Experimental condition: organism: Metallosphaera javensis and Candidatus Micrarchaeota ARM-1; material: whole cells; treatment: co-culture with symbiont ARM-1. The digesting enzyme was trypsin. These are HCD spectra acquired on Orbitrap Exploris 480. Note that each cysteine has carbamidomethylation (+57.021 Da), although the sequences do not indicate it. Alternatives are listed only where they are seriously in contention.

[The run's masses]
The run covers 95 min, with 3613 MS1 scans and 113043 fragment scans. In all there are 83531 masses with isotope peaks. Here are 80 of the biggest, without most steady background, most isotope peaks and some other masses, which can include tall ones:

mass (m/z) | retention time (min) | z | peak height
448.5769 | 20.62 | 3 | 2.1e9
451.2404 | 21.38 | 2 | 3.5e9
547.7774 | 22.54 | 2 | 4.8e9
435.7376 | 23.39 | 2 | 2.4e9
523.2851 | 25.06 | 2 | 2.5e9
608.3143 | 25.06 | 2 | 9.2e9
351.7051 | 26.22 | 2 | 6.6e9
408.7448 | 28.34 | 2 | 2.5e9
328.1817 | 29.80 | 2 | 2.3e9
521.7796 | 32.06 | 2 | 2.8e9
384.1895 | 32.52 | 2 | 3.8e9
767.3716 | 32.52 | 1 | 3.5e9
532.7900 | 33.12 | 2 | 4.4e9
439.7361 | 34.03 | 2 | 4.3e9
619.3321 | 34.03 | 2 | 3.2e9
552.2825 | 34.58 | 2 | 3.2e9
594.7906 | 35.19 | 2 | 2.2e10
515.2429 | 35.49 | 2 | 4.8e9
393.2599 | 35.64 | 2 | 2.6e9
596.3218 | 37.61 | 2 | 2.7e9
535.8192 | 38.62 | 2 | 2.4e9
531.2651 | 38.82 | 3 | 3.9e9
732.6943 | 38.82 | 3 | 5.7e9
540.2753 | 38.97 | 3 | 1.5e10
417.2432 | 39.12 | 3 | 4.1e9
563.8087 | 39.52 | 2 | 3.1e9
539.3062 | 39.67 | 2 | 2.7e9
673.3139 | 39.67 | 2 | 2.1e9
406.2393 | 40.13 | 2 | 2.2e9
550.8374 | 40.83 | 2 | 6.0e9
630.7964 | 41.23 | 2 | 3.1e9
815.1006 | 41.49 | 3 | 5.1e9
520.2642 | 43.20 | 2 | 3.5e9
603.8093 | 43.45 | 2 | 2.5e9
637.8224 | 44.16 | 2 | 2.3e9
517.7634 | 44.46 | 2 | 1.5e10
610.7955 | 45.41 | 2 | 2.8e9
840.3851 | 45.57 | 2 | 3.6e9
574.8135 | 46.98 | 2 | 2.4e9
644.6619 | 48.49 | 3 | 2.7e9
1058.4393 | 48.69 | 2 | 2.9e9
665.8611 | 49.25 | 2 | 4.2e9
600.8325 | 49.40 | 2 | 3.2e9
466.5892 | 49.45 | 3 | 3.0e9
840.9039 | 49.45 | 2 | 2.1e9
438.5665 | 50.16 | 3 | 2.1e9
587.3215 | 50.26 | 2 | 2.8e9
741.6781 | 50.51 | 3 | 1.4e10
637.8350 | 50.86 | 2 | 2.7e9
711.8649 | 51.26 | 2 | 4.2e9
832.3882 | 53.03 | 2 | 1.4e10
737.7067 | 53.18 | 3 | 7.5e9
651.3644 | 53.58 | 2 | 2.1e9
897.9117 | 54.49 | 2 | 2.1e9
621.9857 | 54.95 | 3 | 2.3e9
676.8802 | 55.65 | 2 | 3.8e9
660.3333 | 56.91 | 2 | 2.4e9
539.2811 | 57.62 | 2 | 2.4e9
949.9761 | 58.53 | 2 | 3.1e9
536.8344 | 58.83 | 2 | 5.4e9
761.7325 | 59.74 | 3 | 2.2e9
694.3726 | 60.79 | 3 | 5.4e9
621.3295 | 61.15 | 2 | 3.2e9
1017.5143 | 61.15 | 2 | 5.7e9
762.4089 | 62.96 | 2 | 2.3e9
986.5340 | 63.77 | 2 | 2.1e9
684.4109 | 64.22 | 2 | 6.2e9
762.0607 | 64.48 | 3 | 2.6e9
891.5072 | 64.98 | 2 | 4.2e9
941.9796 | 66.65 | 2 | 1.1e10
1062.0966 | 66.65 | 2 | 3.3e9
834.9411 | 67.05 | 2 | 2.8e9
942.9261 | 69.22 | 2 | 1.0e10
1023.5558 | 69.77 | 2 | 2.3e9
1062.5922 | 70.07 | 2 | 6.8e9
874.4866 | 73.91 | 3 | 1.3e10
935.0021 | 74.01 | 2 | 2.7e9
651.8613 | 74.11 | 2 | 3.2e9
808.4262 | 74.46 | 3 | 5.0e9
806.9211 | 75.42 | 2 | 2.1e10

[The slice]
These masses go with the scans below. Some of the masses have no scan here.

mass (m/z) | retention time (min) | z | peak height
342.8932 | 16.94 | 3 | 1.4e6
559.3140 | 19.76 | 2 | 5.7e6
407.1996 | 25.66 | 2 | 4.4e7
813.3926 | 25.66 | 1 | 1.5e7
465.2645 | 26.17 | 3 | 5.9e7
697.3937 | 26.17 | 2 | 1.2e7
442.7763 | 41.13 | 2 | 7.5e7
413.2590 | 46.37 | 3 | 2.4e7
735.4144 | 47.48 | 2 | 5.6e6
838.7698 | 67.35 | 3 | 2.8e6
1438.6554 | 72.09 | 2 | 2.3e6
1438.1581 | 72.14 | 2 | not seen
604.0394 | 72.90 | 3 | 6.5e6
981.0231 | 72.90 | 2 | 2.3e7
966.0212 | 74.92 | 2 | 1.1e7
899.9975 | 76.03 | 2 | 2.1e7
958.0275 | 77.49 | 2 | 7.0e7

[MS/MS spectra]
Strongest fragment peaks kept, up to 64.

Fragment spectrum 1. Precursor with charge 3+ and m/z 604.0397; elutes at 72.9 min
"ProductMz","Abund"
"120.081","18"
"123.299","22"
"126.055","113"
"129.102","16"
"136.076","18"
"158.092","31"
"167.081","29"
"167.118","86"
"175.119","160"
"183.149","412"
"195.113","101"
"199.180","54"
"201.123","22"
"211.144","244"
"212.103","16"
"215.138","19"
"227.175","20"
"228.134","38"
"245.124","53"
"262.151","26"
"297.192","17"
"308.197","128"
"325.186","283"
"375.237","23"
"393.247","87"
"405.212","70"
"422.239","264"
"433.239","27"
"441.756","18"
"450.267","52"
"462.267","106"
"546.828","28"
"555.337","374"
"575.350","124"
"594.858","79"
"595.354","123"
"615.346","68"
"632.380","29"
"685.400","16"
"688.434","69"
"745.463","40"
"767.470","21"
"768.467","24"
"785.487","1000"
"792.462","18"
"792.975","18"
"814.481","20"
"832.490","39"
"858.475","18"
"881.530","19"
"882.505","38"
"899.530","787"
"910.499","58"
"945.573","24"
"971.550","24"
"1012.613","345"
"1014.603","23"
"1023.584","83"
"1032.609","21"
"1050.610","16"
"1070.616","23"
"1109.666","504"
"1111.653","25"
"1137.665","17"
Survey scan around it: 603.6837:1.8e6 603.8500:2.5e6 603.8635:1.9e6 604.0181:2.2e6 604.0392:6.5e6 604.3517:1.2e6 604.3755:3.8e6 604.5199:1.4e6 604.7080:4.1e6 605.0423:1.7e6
Assigned peaks:
y1 175.119
y5 615.346
a2 199.180
y1-NH3 158.092
y8 971.550
y9 1070.616
b2 227.175
y14^2+ 792.462
y7 858.475
y12^2+ 685.400
Best candidate: ILTLLSVVLKDPEITR
Conf.: probable

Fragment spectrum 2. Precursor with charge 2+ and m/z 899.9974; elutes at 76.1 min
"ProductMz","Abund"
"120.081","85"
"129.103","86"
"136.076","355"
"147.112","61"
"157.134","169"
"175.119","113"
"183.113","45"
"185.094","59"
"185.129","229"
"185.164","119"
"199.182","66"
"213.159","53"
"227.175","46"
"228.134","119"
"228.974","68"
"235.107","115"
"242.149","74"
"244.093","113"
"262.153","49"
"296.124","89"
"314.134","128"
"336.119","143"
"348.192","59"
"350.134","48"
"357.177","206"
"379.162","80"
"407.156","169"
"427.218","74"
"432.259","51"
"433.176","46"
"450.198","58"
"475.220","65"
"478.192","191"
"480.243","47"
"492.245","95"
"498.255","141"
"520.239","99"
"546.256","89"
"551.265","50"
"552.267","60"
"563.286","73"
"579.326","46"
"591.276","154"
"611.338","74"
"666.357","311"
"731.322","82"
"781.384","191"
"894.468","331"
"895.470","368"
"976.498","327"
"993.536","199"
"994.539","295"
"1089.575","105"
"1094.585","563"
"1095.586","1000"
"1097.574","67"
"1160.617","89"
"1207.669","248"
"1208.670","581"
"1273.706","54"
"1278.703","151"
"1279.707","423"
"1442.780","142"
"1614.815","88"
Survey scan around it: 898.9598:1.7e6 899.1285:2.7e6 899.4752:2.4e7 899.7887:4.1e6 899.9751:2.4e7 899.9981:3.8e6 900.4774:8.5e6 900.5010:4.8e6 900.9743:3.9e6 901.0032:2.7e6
Assigned peaks:
y8 976.498
a2 185.164
y9 1089.575
y10 1160.617
y1-H2O 129.103
imm(F) 120.081
y1 147.112
y11 1273.706
b2 213.159
y8-NH3^2+ 480.243
Best candidate: LVPSELALPEELFDVK
Conf.: probable
Likely co-fragmented peptide: LAGDYAITVLDSFGISR (2+, m/z 899.47): y1 175.119, b2 185.129, b3 242.149, y2 262.153, b4 357.177, y4 432.259, b5 520.239, y5 579.326, b6 591.276, y6 666.357, y7 781.384, y8 894.468, y9 993.536, y10 1094.585, y11 1207.669, y12 1278.703

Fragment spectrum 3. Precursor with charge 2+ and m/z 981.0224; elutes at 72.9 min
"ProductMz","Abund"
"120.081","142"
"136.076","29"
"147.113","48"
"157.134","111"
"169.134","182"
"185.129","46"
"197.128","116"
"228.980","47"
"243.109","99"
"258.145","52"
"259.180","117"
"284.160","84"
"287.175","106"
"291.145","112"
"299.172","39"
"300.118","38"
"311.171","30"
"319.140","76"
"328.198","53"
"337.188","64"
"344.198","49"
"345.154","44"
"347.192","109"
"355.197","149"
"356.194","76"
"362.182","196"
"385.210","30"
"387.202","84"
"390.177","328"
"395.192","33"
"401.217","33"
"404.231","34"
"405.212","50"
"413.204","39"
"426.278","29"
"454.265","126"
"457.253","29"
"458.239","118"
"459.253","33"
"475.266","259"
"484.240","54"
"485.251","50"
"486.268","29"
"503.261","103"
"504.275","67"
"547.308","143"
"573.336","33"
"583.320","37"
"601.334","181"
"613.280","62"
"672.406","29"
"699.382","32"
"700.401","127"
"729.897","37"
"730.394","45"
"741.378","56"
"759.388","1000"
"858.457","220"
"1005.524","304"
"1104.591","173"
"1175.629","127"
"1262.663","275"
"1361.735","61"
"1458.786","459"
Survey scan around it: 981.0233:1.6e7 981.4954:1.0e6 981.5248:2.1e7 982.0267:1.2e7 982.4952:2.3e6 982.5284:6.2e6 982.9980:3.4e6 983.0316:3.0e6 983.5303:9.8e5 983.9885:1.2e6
Assigned peaks:
y7 759.388
y14 1458.786
y9 1005.524
y12 1262.663
a6 475.266
y8 858.457
int. PV-CO 169.134
int. PVSAVF 601.334
y10 1104.591
int. PVSA 355.197
y5 547.308
imm(F) 120.081
y11 1175.629
int. PVSAV 454.265
int. PV 197.128
a2 157.134
y3 347.192
b6 503.261
int. PVS 284.160
b5 356.194
int. GGGF 319.140
int. PDSIAE 613.280
y13 1361.735
y7-H2O 741.378
int. PDSIA 484.240
a5 328.198
y2-H2O 258.145
int. SAVF 405.212
b6-H2O 485.251
int. FPV 344.198
y1 147.113
b2 185.129
y14^2+ 13C 730.394
int. PDSI 413.204
b4 299.172
int. PDS 300.118
y14^2+ 729.897
int. GFPV 401.217
b8 699.382
Best candidate: AIGGGFPVSAVFVPDSIAEK
Conf.: secure

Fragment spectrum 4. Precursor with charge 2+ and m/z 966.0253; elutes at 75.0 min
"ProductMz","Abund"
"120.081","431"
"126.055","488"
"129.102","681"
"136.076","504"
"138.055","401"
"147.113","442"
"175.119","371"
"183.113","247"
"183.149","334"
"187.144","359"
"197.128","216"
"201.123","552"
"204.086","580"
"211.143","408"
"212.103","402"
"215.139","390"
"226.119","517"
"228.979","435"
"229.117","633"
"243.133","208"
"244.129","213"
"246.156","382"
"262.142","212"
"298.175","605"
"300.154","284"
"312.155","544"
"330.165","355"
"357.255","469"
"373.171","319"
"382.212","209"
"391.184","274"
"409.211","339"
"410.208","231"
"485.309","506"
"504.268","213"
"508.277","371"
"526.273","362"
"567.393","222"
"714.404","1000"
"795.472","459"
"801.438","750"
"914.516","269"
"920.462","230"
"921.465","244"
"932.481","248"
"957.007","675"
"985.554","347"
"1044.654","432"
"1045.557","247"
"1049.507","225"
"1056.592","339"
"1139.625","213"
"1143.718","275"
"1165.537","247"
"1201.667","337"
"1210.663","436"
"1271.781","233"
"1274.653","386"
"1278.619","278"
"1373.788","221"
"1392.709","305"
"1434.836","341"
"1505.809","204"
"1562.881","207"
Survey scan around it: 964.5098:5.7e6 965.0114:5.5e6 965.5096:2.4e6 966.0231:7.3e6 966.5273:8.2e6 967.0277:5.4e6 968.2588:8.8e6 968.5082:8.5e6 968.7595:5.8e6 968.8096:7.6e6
Assigned peaks:
y6 714.404
y7 801.438
y1-H2O 129.102
precursor-H2O^2+ 957.007
b2 229.117
int. ISP 298.175
a2 201.123
b3-H2O 312.155
y1 147.113
y12-CH4SO 1210.663
y12 1274.653
b3 330.165
y9 985.554
y10 1056.592
y3-H2O 373.171
y3 391.184
y8 914.516
y11-CH4SO 1139.625
y4 504.268
y2-H2O 244.129
y2 262.142
Best candidate: EVTLTIAM(+15.99)AAISPLIEDK
Conf.: secure

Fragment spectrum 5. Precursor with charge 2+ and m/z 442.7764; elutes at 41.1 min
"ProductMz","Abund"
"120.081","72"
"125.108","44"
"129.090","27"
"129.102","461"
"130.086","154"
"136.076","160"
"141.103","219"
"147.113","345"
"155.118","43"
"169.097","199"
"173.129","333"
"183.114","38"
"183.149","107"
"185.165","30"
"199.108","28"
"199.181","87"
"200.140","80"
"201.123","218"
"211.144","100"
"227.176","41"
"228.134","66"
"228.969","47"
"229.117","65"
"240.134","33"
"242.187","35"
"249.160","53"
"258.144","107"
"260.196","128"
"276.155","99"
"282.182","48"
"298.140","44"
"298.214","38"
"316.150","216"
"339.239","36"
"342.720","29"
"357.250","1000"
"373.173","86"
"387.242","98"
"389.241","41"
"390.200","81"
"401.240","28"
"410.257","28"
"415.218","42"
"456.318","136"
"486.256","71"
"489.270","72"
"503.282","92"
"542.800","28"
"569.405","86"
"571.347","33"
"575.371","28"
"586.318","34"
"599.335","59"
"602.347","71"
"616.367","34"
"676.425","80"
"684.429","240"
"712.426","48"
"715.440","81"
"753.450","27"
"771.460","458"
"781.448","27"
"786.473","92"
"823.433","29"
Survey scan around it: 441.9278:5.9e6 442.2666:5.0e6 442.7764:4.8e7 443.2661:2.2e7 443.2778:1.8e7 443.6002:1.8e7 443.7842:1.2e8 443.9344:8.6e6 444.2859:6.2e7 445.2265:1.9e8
Assigned peaks:
y3 357.250
y1-H2O 129.102
y7 771.460
y1 147.113
a2 173.129
y6 684.429
b2 201.123
b3 316.150
y1-NH3 130.086
y4 456.318
y2 260.196
int. PL-CO 183.149
int. PL 211.144
y5 569.405
int. DI 229.117
b3-H2O 298.140
int. SDIV 415.218
b2-H2O 183.114
y3-H2O 339.239
y2-H2O 242.187
y6^2+ 342.720
y7-H2O 753.450
Best candidate: LSDIVPLK
Conf.: secure

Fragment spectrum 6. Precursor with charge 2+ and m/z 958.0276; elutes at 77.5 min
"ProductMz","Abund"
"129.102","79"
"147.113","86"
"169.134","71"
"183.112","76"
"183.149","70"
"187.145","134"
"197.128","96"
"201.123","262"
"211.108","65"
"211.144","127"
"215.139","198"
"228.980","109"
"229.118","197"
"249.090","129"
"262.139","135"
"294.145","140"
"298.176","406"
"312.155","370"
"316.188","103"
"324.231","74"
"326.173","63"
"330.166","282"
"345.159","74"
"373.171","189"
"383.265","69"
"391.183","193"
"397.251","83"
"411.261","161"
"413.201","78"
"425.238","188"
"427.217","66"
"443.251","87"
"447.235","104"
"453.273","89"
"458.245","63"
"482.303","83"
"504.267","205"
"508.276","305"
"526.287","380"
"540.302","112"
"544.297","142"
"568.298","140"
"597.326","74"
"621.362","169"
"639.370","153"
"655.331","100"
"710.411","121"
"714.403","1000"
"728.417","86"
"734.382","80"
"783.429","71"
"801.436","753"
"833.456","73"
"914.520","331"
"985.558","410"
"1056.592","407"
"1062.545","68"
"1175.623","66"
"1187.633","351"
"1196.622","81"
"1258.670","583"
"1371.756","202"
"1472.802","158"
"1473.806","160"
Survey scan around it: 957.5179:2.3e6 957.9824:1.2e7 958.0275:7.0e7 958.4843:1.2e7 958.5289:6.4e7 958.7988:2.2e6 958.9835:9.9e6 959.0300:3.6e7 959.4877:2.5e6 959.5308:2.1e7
Relative to scan 4, the neutral mass is about 16.00 Da lighter. Shared peaks include that scan's y2, y3, y4, y6, y7, y8, y9 and y10. Moved by the same mass: that scan's y12 to 1258.670.
Assigned peaks:
y6 714.403
y7 801.436
y12 1258.670
y9 985.558
y10 1056.592
int. ISP 298.176
b5-H2O 526.287
b3-H2O 312.155
y11 1187.633
y8 914.520
b3 330.166
a2 201.123
y4 504.267
y13 1371.756
int. TL 215.139
b2 229.118
y3 391.183
y3-H2O 373.171
b4-H2O 425.238
int. ISPL 411.261
y14 13C 1473.806
y14 1472.802
b6-H2O 639.370
b5 544.297
int. PLIED 568.298
y2 262.139
int. TL-CO 187.145
int. PL 211.144
b7-H2O 710.411
int. TLT 316.188
int. TL-H2O 197.128
int. PLIE 453.273
b4 443.251
b7 728.417
y1 147.113
y1-H2O 129.102
int. AMAA 345.159
int. PLI 324.231
y7-H2O 783.429
int. PL-CO 183.149
b2-H2O 211.108
Best candidate: EVTLTIAMAAISPLIEDK
Conf.: secure

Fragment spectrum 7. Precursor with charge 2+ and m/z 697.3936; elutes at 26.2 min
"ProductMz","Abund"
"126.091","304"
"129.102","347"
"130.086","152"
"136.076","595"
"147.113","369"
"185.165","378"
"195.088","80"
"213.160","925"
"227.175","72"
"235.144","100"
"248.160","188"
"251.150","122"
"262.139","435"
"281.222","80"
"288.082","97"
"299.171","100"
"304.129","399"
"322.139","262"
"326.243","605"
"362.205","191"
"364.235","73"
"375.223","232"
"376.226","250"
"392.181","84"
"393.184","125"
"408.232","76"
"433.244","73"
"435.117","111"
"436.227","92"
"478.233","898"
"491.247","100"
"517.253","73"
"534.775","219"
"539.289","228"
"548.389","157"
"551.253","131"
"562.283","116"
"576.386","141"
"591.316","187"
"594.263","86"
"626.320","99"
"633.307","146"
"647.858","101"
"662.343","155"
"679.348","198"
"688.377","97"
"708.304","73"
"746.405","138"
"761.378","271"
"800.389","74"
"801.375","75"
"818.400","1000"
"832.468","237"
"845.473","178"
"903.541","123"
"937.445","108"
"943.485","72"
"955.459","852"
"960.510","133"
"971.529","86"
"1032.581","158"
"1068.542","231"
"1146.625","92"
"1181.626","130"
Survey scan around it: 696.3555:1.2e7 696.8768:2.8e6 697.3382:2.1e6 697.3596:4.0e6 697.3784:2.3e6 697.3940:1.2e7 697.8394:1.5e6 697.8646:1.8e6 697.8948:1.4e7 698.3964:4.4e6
Assigned peaks:
y9 818.400
b2 213.160
y10^2+ 478.233
y10 955.459
b3 326.243
a2 185.165
y1 147.113
y1-H2O 129.102
y8 761.378
y11 1068.542
y11^2+ 534.775
y3 362.205
y2 248.160
y12^2+ 591.316
b11 1032.581
a5 548.389
y1-NH3 130.086
b5 576.386
y12 1181.626
b10 903.541
int. LH 251.150
y5 562.283
y10-H2O 937.445
y13^2+ 647.858
y4 491.247
b12 1146.625
int. HG 195.088
y9-NH3 801.375
y9-H2O 800.389
int. LLH 364.235
int. LL 227.175
Best candidate: VLLLHGGAAAENTK
Conf.: secure

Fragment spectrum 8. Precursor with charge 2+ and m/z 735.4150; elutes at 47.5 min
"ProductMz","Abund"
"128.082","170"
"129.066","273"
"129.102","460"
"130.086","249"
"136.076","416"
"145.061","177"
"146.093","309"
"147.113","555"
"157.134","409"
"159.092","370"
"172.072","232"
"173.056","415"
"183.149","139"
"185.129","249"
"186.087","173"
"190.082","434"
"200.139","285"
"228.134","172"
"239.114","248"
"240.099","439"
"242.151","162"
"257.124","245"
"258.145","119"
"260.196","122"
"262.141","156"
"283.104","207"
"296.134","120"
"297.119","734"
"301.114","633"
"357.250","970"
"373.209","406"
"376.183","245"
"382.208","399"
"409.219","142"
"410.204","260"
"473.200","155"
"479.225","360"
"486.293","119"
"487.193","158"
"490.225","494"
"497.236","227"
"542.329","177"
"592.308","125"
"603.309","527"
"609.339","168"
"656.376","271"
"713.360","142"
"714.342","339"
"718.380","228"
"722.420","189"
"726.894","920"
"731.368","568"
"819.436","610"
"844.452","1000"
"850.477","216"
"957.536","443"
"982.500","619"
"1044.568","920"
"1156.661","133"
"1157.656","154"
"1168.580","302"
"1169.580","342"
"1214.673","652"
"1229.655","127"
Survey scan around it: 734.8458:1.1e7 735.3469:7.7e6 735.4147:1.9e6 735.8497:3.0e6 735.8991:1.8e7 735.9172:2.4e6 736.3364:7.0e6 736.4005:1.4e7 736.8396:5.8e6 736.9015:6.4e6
Assigned peaks:
y1 147.113
y1-H2O 129.102
a2 157.134
y3 373.209
b2 185.129
y1-NH3 130.086
y11 13C 1157.656
y11 1156.661
y4 486.293
y2-H2O 258.145
Best candidate: ALESGSQVVLLPEK
Conf.: probable

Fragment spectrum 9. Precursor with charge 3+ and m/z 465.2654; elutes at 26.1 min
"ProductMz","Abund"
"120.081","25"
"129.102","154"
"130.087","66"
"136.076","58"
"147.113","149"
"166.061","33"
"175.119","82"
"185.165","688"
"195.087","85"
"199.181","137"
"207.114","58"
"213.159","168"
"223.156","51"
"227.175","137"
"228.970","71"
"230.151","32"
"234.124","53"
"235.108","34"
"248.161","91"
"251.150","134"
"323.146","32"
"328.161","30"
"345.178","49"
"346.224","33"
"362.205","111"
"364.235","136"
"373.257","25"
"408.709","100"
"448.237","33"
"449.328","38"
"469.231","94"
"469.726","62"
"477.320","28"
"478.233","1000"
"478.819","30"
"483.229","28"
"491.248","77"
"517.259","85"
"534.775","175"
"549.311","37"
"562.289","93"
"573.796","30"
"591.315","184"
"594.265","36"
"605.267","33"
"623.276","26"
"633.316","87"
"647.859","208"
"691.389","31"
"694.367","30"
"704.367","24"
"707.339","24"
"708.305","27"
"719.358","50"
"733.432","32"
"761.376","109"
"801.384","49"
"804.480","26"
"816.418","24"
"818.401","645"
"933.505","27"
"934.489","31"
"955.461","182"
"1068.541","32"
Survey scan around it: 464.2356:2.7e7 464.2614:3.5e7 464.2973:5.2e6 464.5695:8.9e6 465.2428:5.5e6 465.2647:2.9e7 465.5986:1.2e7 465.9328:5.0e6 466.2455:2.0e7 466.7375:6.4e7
Same neutral mass as scan 7, in a different charge state and at about the same time. The peaks in common include that scan's y8, y9, y10, y10^2+, y11, y11^2+, y12^2+ and y13^2+.
Assigned peaks:
y10^2+ 478.233
a2 185.165
y9 818.401
y13^2+ 647.859
y12^2+ 591.315
y10 955.461
y11^2+ 534.775
b2 213.159
y1-H2O 129.102
y1 147.113
int. LL-CO 199.181
int. LL 227.175
int. LLH 364.235
int. LH 251.150
y3 362.205
y8 761.376
y10-H2O^2+ 469.231
y5 562.289
y2 248.161
y6 633.316
int. HG 195.087
y4 491.248
y1-NH3 130.087
y10-NH3^2+ 469.726
int. LH-CO 223.156
y9-NH3 801.384
y3-NH3 345.178
y2-H2O 230.151
y11 1068.541
int. HGGA 323.146
int. LLLH 477.320
y7 704.367
Best candidate: VLLLHGGAAAENTK
Conf.: secure

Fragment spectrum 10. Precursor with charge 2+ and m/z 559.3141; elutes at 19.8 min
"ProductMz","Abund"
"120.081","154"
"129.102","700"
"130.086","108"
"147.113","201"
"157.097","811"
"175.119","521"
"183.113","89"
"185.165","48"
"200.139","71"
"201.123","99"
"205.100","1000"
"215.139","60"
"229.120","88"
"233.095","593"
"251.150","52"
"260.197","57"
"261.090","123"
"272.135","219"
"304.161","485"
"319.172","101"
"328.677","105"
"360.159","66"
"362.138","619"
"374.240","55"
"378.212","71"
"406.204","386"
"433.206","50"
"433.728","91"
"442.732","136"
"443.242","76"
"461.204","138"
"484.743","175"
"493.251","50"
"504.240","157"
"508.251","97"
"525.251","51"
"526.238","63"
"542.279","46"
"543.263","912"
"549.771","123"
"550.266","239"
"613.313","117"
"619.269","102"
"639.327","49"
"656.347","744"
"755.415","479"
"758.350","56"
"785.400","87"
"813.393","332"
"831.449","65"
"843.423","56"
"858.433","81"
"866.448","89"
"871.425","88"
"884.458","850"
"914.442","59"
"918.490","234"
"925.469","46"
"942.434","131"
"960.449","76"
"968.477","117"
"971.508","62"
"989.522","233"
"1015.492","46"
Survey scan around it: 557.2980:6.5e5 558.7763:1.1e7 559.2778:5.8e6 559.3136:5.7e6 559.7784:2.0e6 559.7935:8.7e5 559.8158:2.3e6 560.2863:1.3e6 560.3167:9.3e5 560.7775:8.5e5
Assigned peaks:
y1-H2O 129.102
y8 918.490
y9 989.522
y1 147.113
y1-NH3 130.086
b2-NH3 183.113
b8 858.433
b2 200.139
b9 971.508
y2 260.197
y3 374.240
Best candidate: KASTENLNLK
Conf.: probable
Likely co-fragmented peptide: TMEVIHSGSR (2+, m/z 558.78): y1 175.119, b2 233.095, y3 319.172, b3 362.138, y4 406.204, b4 461.204, y5 543.263, y6 656.347, y7 755.415, y8 884.458, b9 942.434

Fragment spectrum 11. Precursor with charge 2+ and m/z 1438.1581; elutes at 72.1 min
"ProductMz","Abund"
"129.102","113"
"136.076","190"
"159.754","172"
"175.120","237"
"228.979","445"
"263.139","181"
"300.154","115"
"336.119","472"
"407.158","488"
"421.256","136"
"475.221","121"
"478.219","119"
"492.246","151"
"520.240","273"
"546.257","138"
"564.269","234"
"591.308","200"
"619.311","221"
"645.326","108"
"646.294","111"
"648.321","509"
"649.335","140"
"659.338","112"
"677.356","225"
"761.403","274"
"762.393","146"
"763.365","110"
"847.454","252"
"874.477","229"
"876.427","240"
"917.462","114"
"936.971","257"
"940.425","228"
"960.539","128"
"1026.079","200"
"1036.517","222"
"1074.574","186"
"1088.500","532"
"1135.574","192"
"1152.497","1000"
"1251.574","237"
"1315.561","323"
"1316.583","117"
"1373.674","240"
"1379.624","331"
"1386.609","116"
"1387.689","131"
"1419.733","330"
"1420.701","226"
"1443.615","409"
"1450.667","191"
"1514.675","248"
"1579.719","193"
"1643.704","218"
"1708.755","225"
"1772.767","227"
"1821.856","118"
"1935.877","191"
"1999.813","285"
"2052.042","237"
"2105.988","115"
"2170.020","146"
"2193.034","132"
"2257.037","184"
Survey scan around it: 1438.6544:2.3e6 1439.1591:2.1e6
Assigned peaks:
y9 1152.497
y9-CH4SO 1088.500
b4 407.158
b3 336.119
y12 1443.615
y12-CH4SO 1379.624
y10 1315.561
b5 520.240
y13 1514.675
y7-CH4SO 876.427
y1 175.120
y10-CH4SO 1251.574
y7 940.425
y15 1772.767
y15-CH4SO 1708.755
b6 619.311
y14 1643.704
y13-CH4SO 1450.667
b19 1935.877
imm(Y) 136.076
y20 2257.037
a5 492.246
y3 421.256
y11 1386.609
y19-CH4SO 2105.988
int. DAI 300.154
b8 763.365
Best candidate: GYDAIVSGINLEEAGAYPDNEM(+15.99)EFVR
Conf.: secure

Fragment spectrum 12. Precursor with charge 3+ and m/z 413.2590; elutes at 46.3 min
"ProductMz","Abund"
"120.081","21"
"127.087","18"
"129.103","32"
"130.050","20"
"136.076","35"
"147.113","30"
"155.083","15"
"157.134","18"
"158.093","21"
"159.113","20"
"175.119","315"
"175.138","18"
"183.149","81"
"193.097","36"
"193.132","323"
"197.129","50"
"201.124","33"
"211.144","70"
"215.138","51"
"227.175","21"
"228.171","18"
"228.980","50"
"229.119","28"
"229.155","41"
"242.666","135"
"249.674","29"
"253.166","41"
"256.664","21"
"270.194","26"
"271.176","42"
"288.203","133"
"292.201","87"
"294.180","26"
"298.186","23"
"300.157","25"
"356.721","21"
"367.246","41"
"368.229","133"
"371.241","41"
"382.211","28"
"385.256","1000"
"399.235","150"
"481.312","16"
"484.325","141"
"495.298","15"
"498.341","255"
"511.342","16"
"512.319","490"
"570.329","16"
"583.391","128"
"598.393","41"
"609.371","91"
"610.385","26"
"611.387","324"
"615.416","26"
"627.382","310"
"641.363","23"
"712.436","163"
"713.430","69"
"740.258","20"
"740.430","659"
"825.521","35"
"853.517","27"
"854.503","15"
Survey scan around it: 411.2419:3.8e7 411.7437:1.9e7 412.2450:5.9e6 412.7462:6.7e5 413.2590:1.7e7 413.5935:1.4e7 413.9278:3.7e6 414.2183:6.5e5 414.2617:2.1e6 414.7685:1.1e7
Assigned peaks:
y3 385.256
b6 740.430
b4 512.319
b5 611.387
y3^2+ 193.132
y1 175.119
y5 627.382
y4 498.341
a6 712.436
b3 399.235
a4 484.325
y3-NH3 368.229
y2 288.203
a5 583.391
y5-H2O 609.371
int. LP-CO 183.149
int. LP 211.144
y2-NH3 271.176
a3 371.241
b2-NH3 253.166
y3-H2O 367.246
a7 825.521
int. VE-CO 201.124
y4^2+ 249.674
int. VE 229.119
b3-NH3 382.211
b7 853.517
b2 270.194
y1-NH3 158.093
b4^2+ 256.664
b2-NH3^2+ 127.087
y4-NH3 481.312
b4-NH3 495.298
Best candidate: IRELVELPLR
Conf.: secure

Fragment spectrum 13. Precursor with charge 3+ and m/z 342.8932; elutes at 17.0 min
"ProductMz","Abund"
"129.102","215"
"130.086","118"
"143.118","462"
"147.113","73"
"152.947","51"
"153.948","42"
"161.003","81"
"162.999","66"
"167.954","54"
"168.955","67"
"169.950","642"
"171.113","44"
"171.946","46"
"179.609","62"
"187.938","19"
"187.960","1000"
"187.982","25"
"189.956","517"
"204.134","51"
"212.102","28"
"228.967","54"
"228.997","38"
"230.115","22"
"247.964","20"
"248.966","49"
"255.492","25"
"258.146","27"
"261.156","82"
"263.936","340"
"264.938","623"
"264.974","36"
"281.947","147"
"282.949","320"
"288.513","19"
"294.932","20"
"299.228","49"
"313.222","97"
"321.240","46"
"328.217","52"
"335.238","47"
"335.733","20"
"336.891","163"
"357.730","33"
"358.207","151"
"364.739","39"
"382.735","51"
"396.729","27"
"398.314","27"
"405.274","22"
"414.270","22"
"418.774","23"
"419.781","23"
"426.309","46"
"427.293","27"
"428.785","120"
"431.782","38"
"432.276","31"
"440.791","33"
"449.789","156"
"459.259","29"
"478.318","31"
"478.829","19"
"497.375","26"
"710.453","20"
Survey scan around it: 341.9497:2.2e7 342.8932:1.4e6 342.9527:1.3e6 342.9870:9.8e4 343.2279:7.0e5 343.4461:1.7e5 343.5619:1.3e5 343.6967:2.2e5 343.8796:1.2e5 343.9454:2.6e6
Assigned peaks:
a2 143.118
y1-H2O 129.102
precursor-H2O^3+ 336.891
y4 358.207
y8^2+ 428.785
y1-NH3 130.086
b3 313.222
y3 261.156
y1 147.113
y4^2+ 179.609
y2 204.134
b6^2+ 335.238
b4 426.309
b2 171.113
b9-H2O^2+ 431.782
y7^2+ 357.730
b9^2+ 440.791
b9-NH3^2+ 432.276
y9^2+ 478.318
y5 459.259
int. PGG 212.102
a4 398.314
y8-H2O^2+ 419.781
Best candidate: AVK(+14.02)IK(+14.02)TPGGK
Conf.: probable

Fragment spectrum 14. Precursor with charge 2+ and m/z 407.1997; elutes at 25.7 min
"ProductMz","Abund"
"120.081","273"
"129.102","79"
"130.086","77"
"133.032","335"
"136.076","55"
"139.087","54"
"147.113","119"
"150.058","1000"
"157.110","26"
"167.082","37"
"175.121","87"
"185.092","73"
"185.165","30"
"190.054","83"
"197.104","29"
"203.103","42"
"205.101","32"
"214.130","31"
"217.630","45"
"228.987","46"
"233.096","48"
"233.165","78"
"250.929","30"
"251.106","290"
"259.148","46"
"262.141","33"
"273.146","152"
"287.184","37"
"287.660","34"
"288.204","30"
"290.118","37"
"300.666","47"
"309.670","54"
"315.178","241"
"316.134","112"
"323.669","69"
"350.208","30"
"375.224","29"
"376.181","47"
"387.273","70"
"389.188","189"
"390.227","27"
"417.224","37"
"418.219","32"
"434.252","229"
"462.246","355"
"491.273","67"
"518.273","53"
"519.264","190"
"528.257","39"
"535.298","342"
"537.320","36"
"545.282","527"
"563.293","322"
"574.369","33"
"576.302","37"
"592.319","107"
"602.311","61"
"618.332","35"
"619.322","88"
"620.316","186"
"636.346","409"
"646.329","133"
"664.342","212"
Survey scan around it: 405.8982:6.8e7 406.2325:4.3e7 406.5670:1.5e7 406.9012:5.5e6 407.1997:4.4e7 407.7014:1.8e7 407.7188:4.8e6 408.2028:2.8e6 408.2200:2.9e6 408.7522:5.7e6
Assigned peaks:
y1 150.058
b5-H2O 545.282
a6 636.346
b4 462.246
a5 535.298
b5 563.293
y2 251.106
imm(F) 120.081
b3 315.178
a4 434.252
b6 664.342
b5-H2O^2+ 273.146
b6-H2O 646.329
int. TT-H2O 185.092
b6-H2O^2+ 323.669
y2-H2O 233.096
int. TT 203.103
a3 287.184
b2 214.130
b2-NH3 197.104
Best candidate: RGTFTTM
Conf.: probable

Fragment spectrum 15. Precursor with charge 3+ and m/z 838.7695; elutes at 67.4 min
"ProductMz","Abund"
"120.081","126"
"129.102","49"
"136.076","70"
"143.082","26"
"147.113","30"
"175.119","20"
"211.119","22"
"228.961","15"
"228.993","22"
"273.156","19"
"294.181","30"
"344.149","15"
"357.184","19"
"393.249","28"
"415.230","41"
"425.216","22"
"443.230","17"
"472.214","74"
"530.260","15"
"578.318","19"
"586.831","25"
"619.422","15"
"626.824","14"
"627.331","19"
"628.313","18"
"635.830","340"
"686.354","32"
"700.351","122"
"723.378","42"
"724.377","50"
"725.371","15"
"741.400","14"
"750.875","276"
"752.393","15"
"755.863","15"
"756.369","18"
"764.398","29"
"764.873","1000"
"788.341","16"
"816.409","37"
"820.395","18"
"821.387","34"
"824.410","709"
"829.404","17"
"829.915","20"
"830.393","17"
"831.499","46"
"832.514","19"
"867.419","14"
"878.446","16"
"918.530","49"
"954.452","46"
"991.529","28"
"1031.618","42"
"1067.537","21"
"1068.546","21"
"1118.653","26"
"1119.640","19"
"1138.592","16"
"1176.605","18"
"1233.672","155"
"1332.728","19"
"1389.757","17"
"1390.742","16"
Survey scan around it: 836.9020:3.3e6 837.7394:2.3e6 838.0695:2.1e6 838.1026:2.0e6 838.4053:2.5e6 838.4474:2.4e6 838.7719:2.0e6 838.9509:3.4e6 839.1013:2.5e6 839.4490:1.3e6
Assigned peaks:
imm(F) 120.081
imm(Y) 136.076
y1-H2O 129.102
y9 954.452
y1 147.113
y10 13C 1068.546
y10 1067.537
y7 752.393
y8 867.419
Best candidate: VSKELGLYAAGQDLLSDSFSGNLK picked at isotope +2
Conf.: uncertain

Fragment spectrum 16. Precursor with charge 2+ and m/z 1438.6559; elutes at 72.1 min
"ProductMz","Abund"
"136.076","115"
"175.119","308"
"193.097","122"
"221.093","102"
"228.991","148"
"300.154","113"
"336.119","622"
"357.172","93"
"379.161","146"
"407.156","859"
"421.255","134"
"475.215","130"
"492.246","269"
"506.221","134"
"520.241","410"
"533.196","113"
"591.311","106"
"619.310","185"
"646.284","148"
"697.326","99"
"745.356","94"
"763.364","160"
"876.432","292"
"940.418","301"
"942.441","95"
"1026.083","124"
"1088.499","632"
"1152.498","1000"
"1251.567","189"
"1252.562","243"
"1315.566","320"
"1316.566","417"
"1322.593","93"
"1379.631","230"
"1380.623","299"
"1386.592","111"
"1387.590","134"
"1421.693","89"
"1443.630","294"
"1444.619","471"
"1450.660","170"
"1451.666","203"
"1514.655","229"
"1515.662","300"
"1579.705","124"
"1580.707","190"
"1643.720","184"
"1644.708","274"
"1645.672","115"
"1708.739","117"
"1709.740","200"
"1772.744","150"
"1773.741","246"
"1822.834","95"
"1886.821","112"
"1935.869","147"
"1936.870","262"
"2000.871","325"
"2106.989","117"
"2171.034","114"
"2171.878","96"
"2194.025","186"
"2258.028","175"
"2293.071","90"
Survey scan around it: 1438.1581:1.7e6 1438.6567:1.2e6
Assigned peaks:
y9 1152.498
b4 407.156
y9-CH4SO 1088.499
b3 336.119
y10 13C 1316.566
b5 520.241
y17 2000.871
y10 1315.566
y1 175.119
y7 940.418
y13 13C 1515.662
y12-CH4SO 13C 1380.623
y12 1443.630
a5 492.246
b19 1936.870
y15 13C 1773.741
y10-CH4SO 13C 1252.562
y12-CH4SO 1379.631
y13 1514.655
y13-CH4SO 13C 1451.666
y15-CH4SO 13C 1709.740
y14-CH4SO 13C 1580.707
y10-CH4SO 1251.567
b6 619.310
y14 1643.720
y13-CH4SO 1450.660
b8 763.364
y15 1772.744
a4 379.161
y3 421.255
y11 13C 1387.590
y14-CH4SO 1579.705
a2 193.097
y15-CH4SO 1708.739
imm(Y) 136.076
int. DAI 300.154
y11 1386.592
a6 591.311
b2 221.093
y5 697.326
b8-H2O 745.356
y11-CH4SO 1322.593
y21-CH4SO 2293.071
Best candidate: GYDAIVSGIN(+0.98)LEEAGAYPDNEM(+15.99)EFVR
Conf.: uncertain

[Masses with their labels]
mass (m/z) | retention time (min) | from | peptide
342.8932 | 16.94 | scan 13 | AVK(+14.02)IK(+14.02)TPGGK
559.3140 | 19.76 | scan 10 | KASTENLNLK
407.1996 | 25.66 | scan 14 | RGTFTTM
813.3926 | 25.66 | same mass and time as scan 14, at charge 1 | RGTFTTM
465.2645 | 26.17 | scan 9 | VLLLHGGAAAENTK
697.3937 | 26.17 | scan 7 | VLLLHGGAAAENTK
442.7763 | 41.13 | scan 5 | LSDIVPLK
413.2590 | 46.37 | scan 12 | IRELVELPLR
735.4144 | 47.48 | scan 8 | ALESGSQVVLLPEK
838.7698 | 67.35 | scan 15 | VSKELGLYAAGQDLLSDSFSGNLK picked at isotope +2 (uncertain)
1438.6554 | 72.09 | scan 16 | GYDAIVSGIN(+0.98)LEEAGAYPDNEM(+15.99)EFVR (only a guess)
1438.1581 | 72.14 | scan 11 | GYDAIVSGINLEEAGAYPDNEM(+15.99)EFVR
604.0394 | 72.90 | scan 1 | ILTLLSVVLKDPEITR
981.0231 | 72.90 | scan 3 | AIGGGFPVSAVFVPDSIAEK
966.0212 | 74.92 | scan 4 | EVTLTIAM(+15.99)AAISPLIEDK
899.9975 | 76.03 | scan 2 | LVPSELALPEELFDVK
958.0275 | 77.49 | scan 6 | EVTLTIAMAAISPLIEDK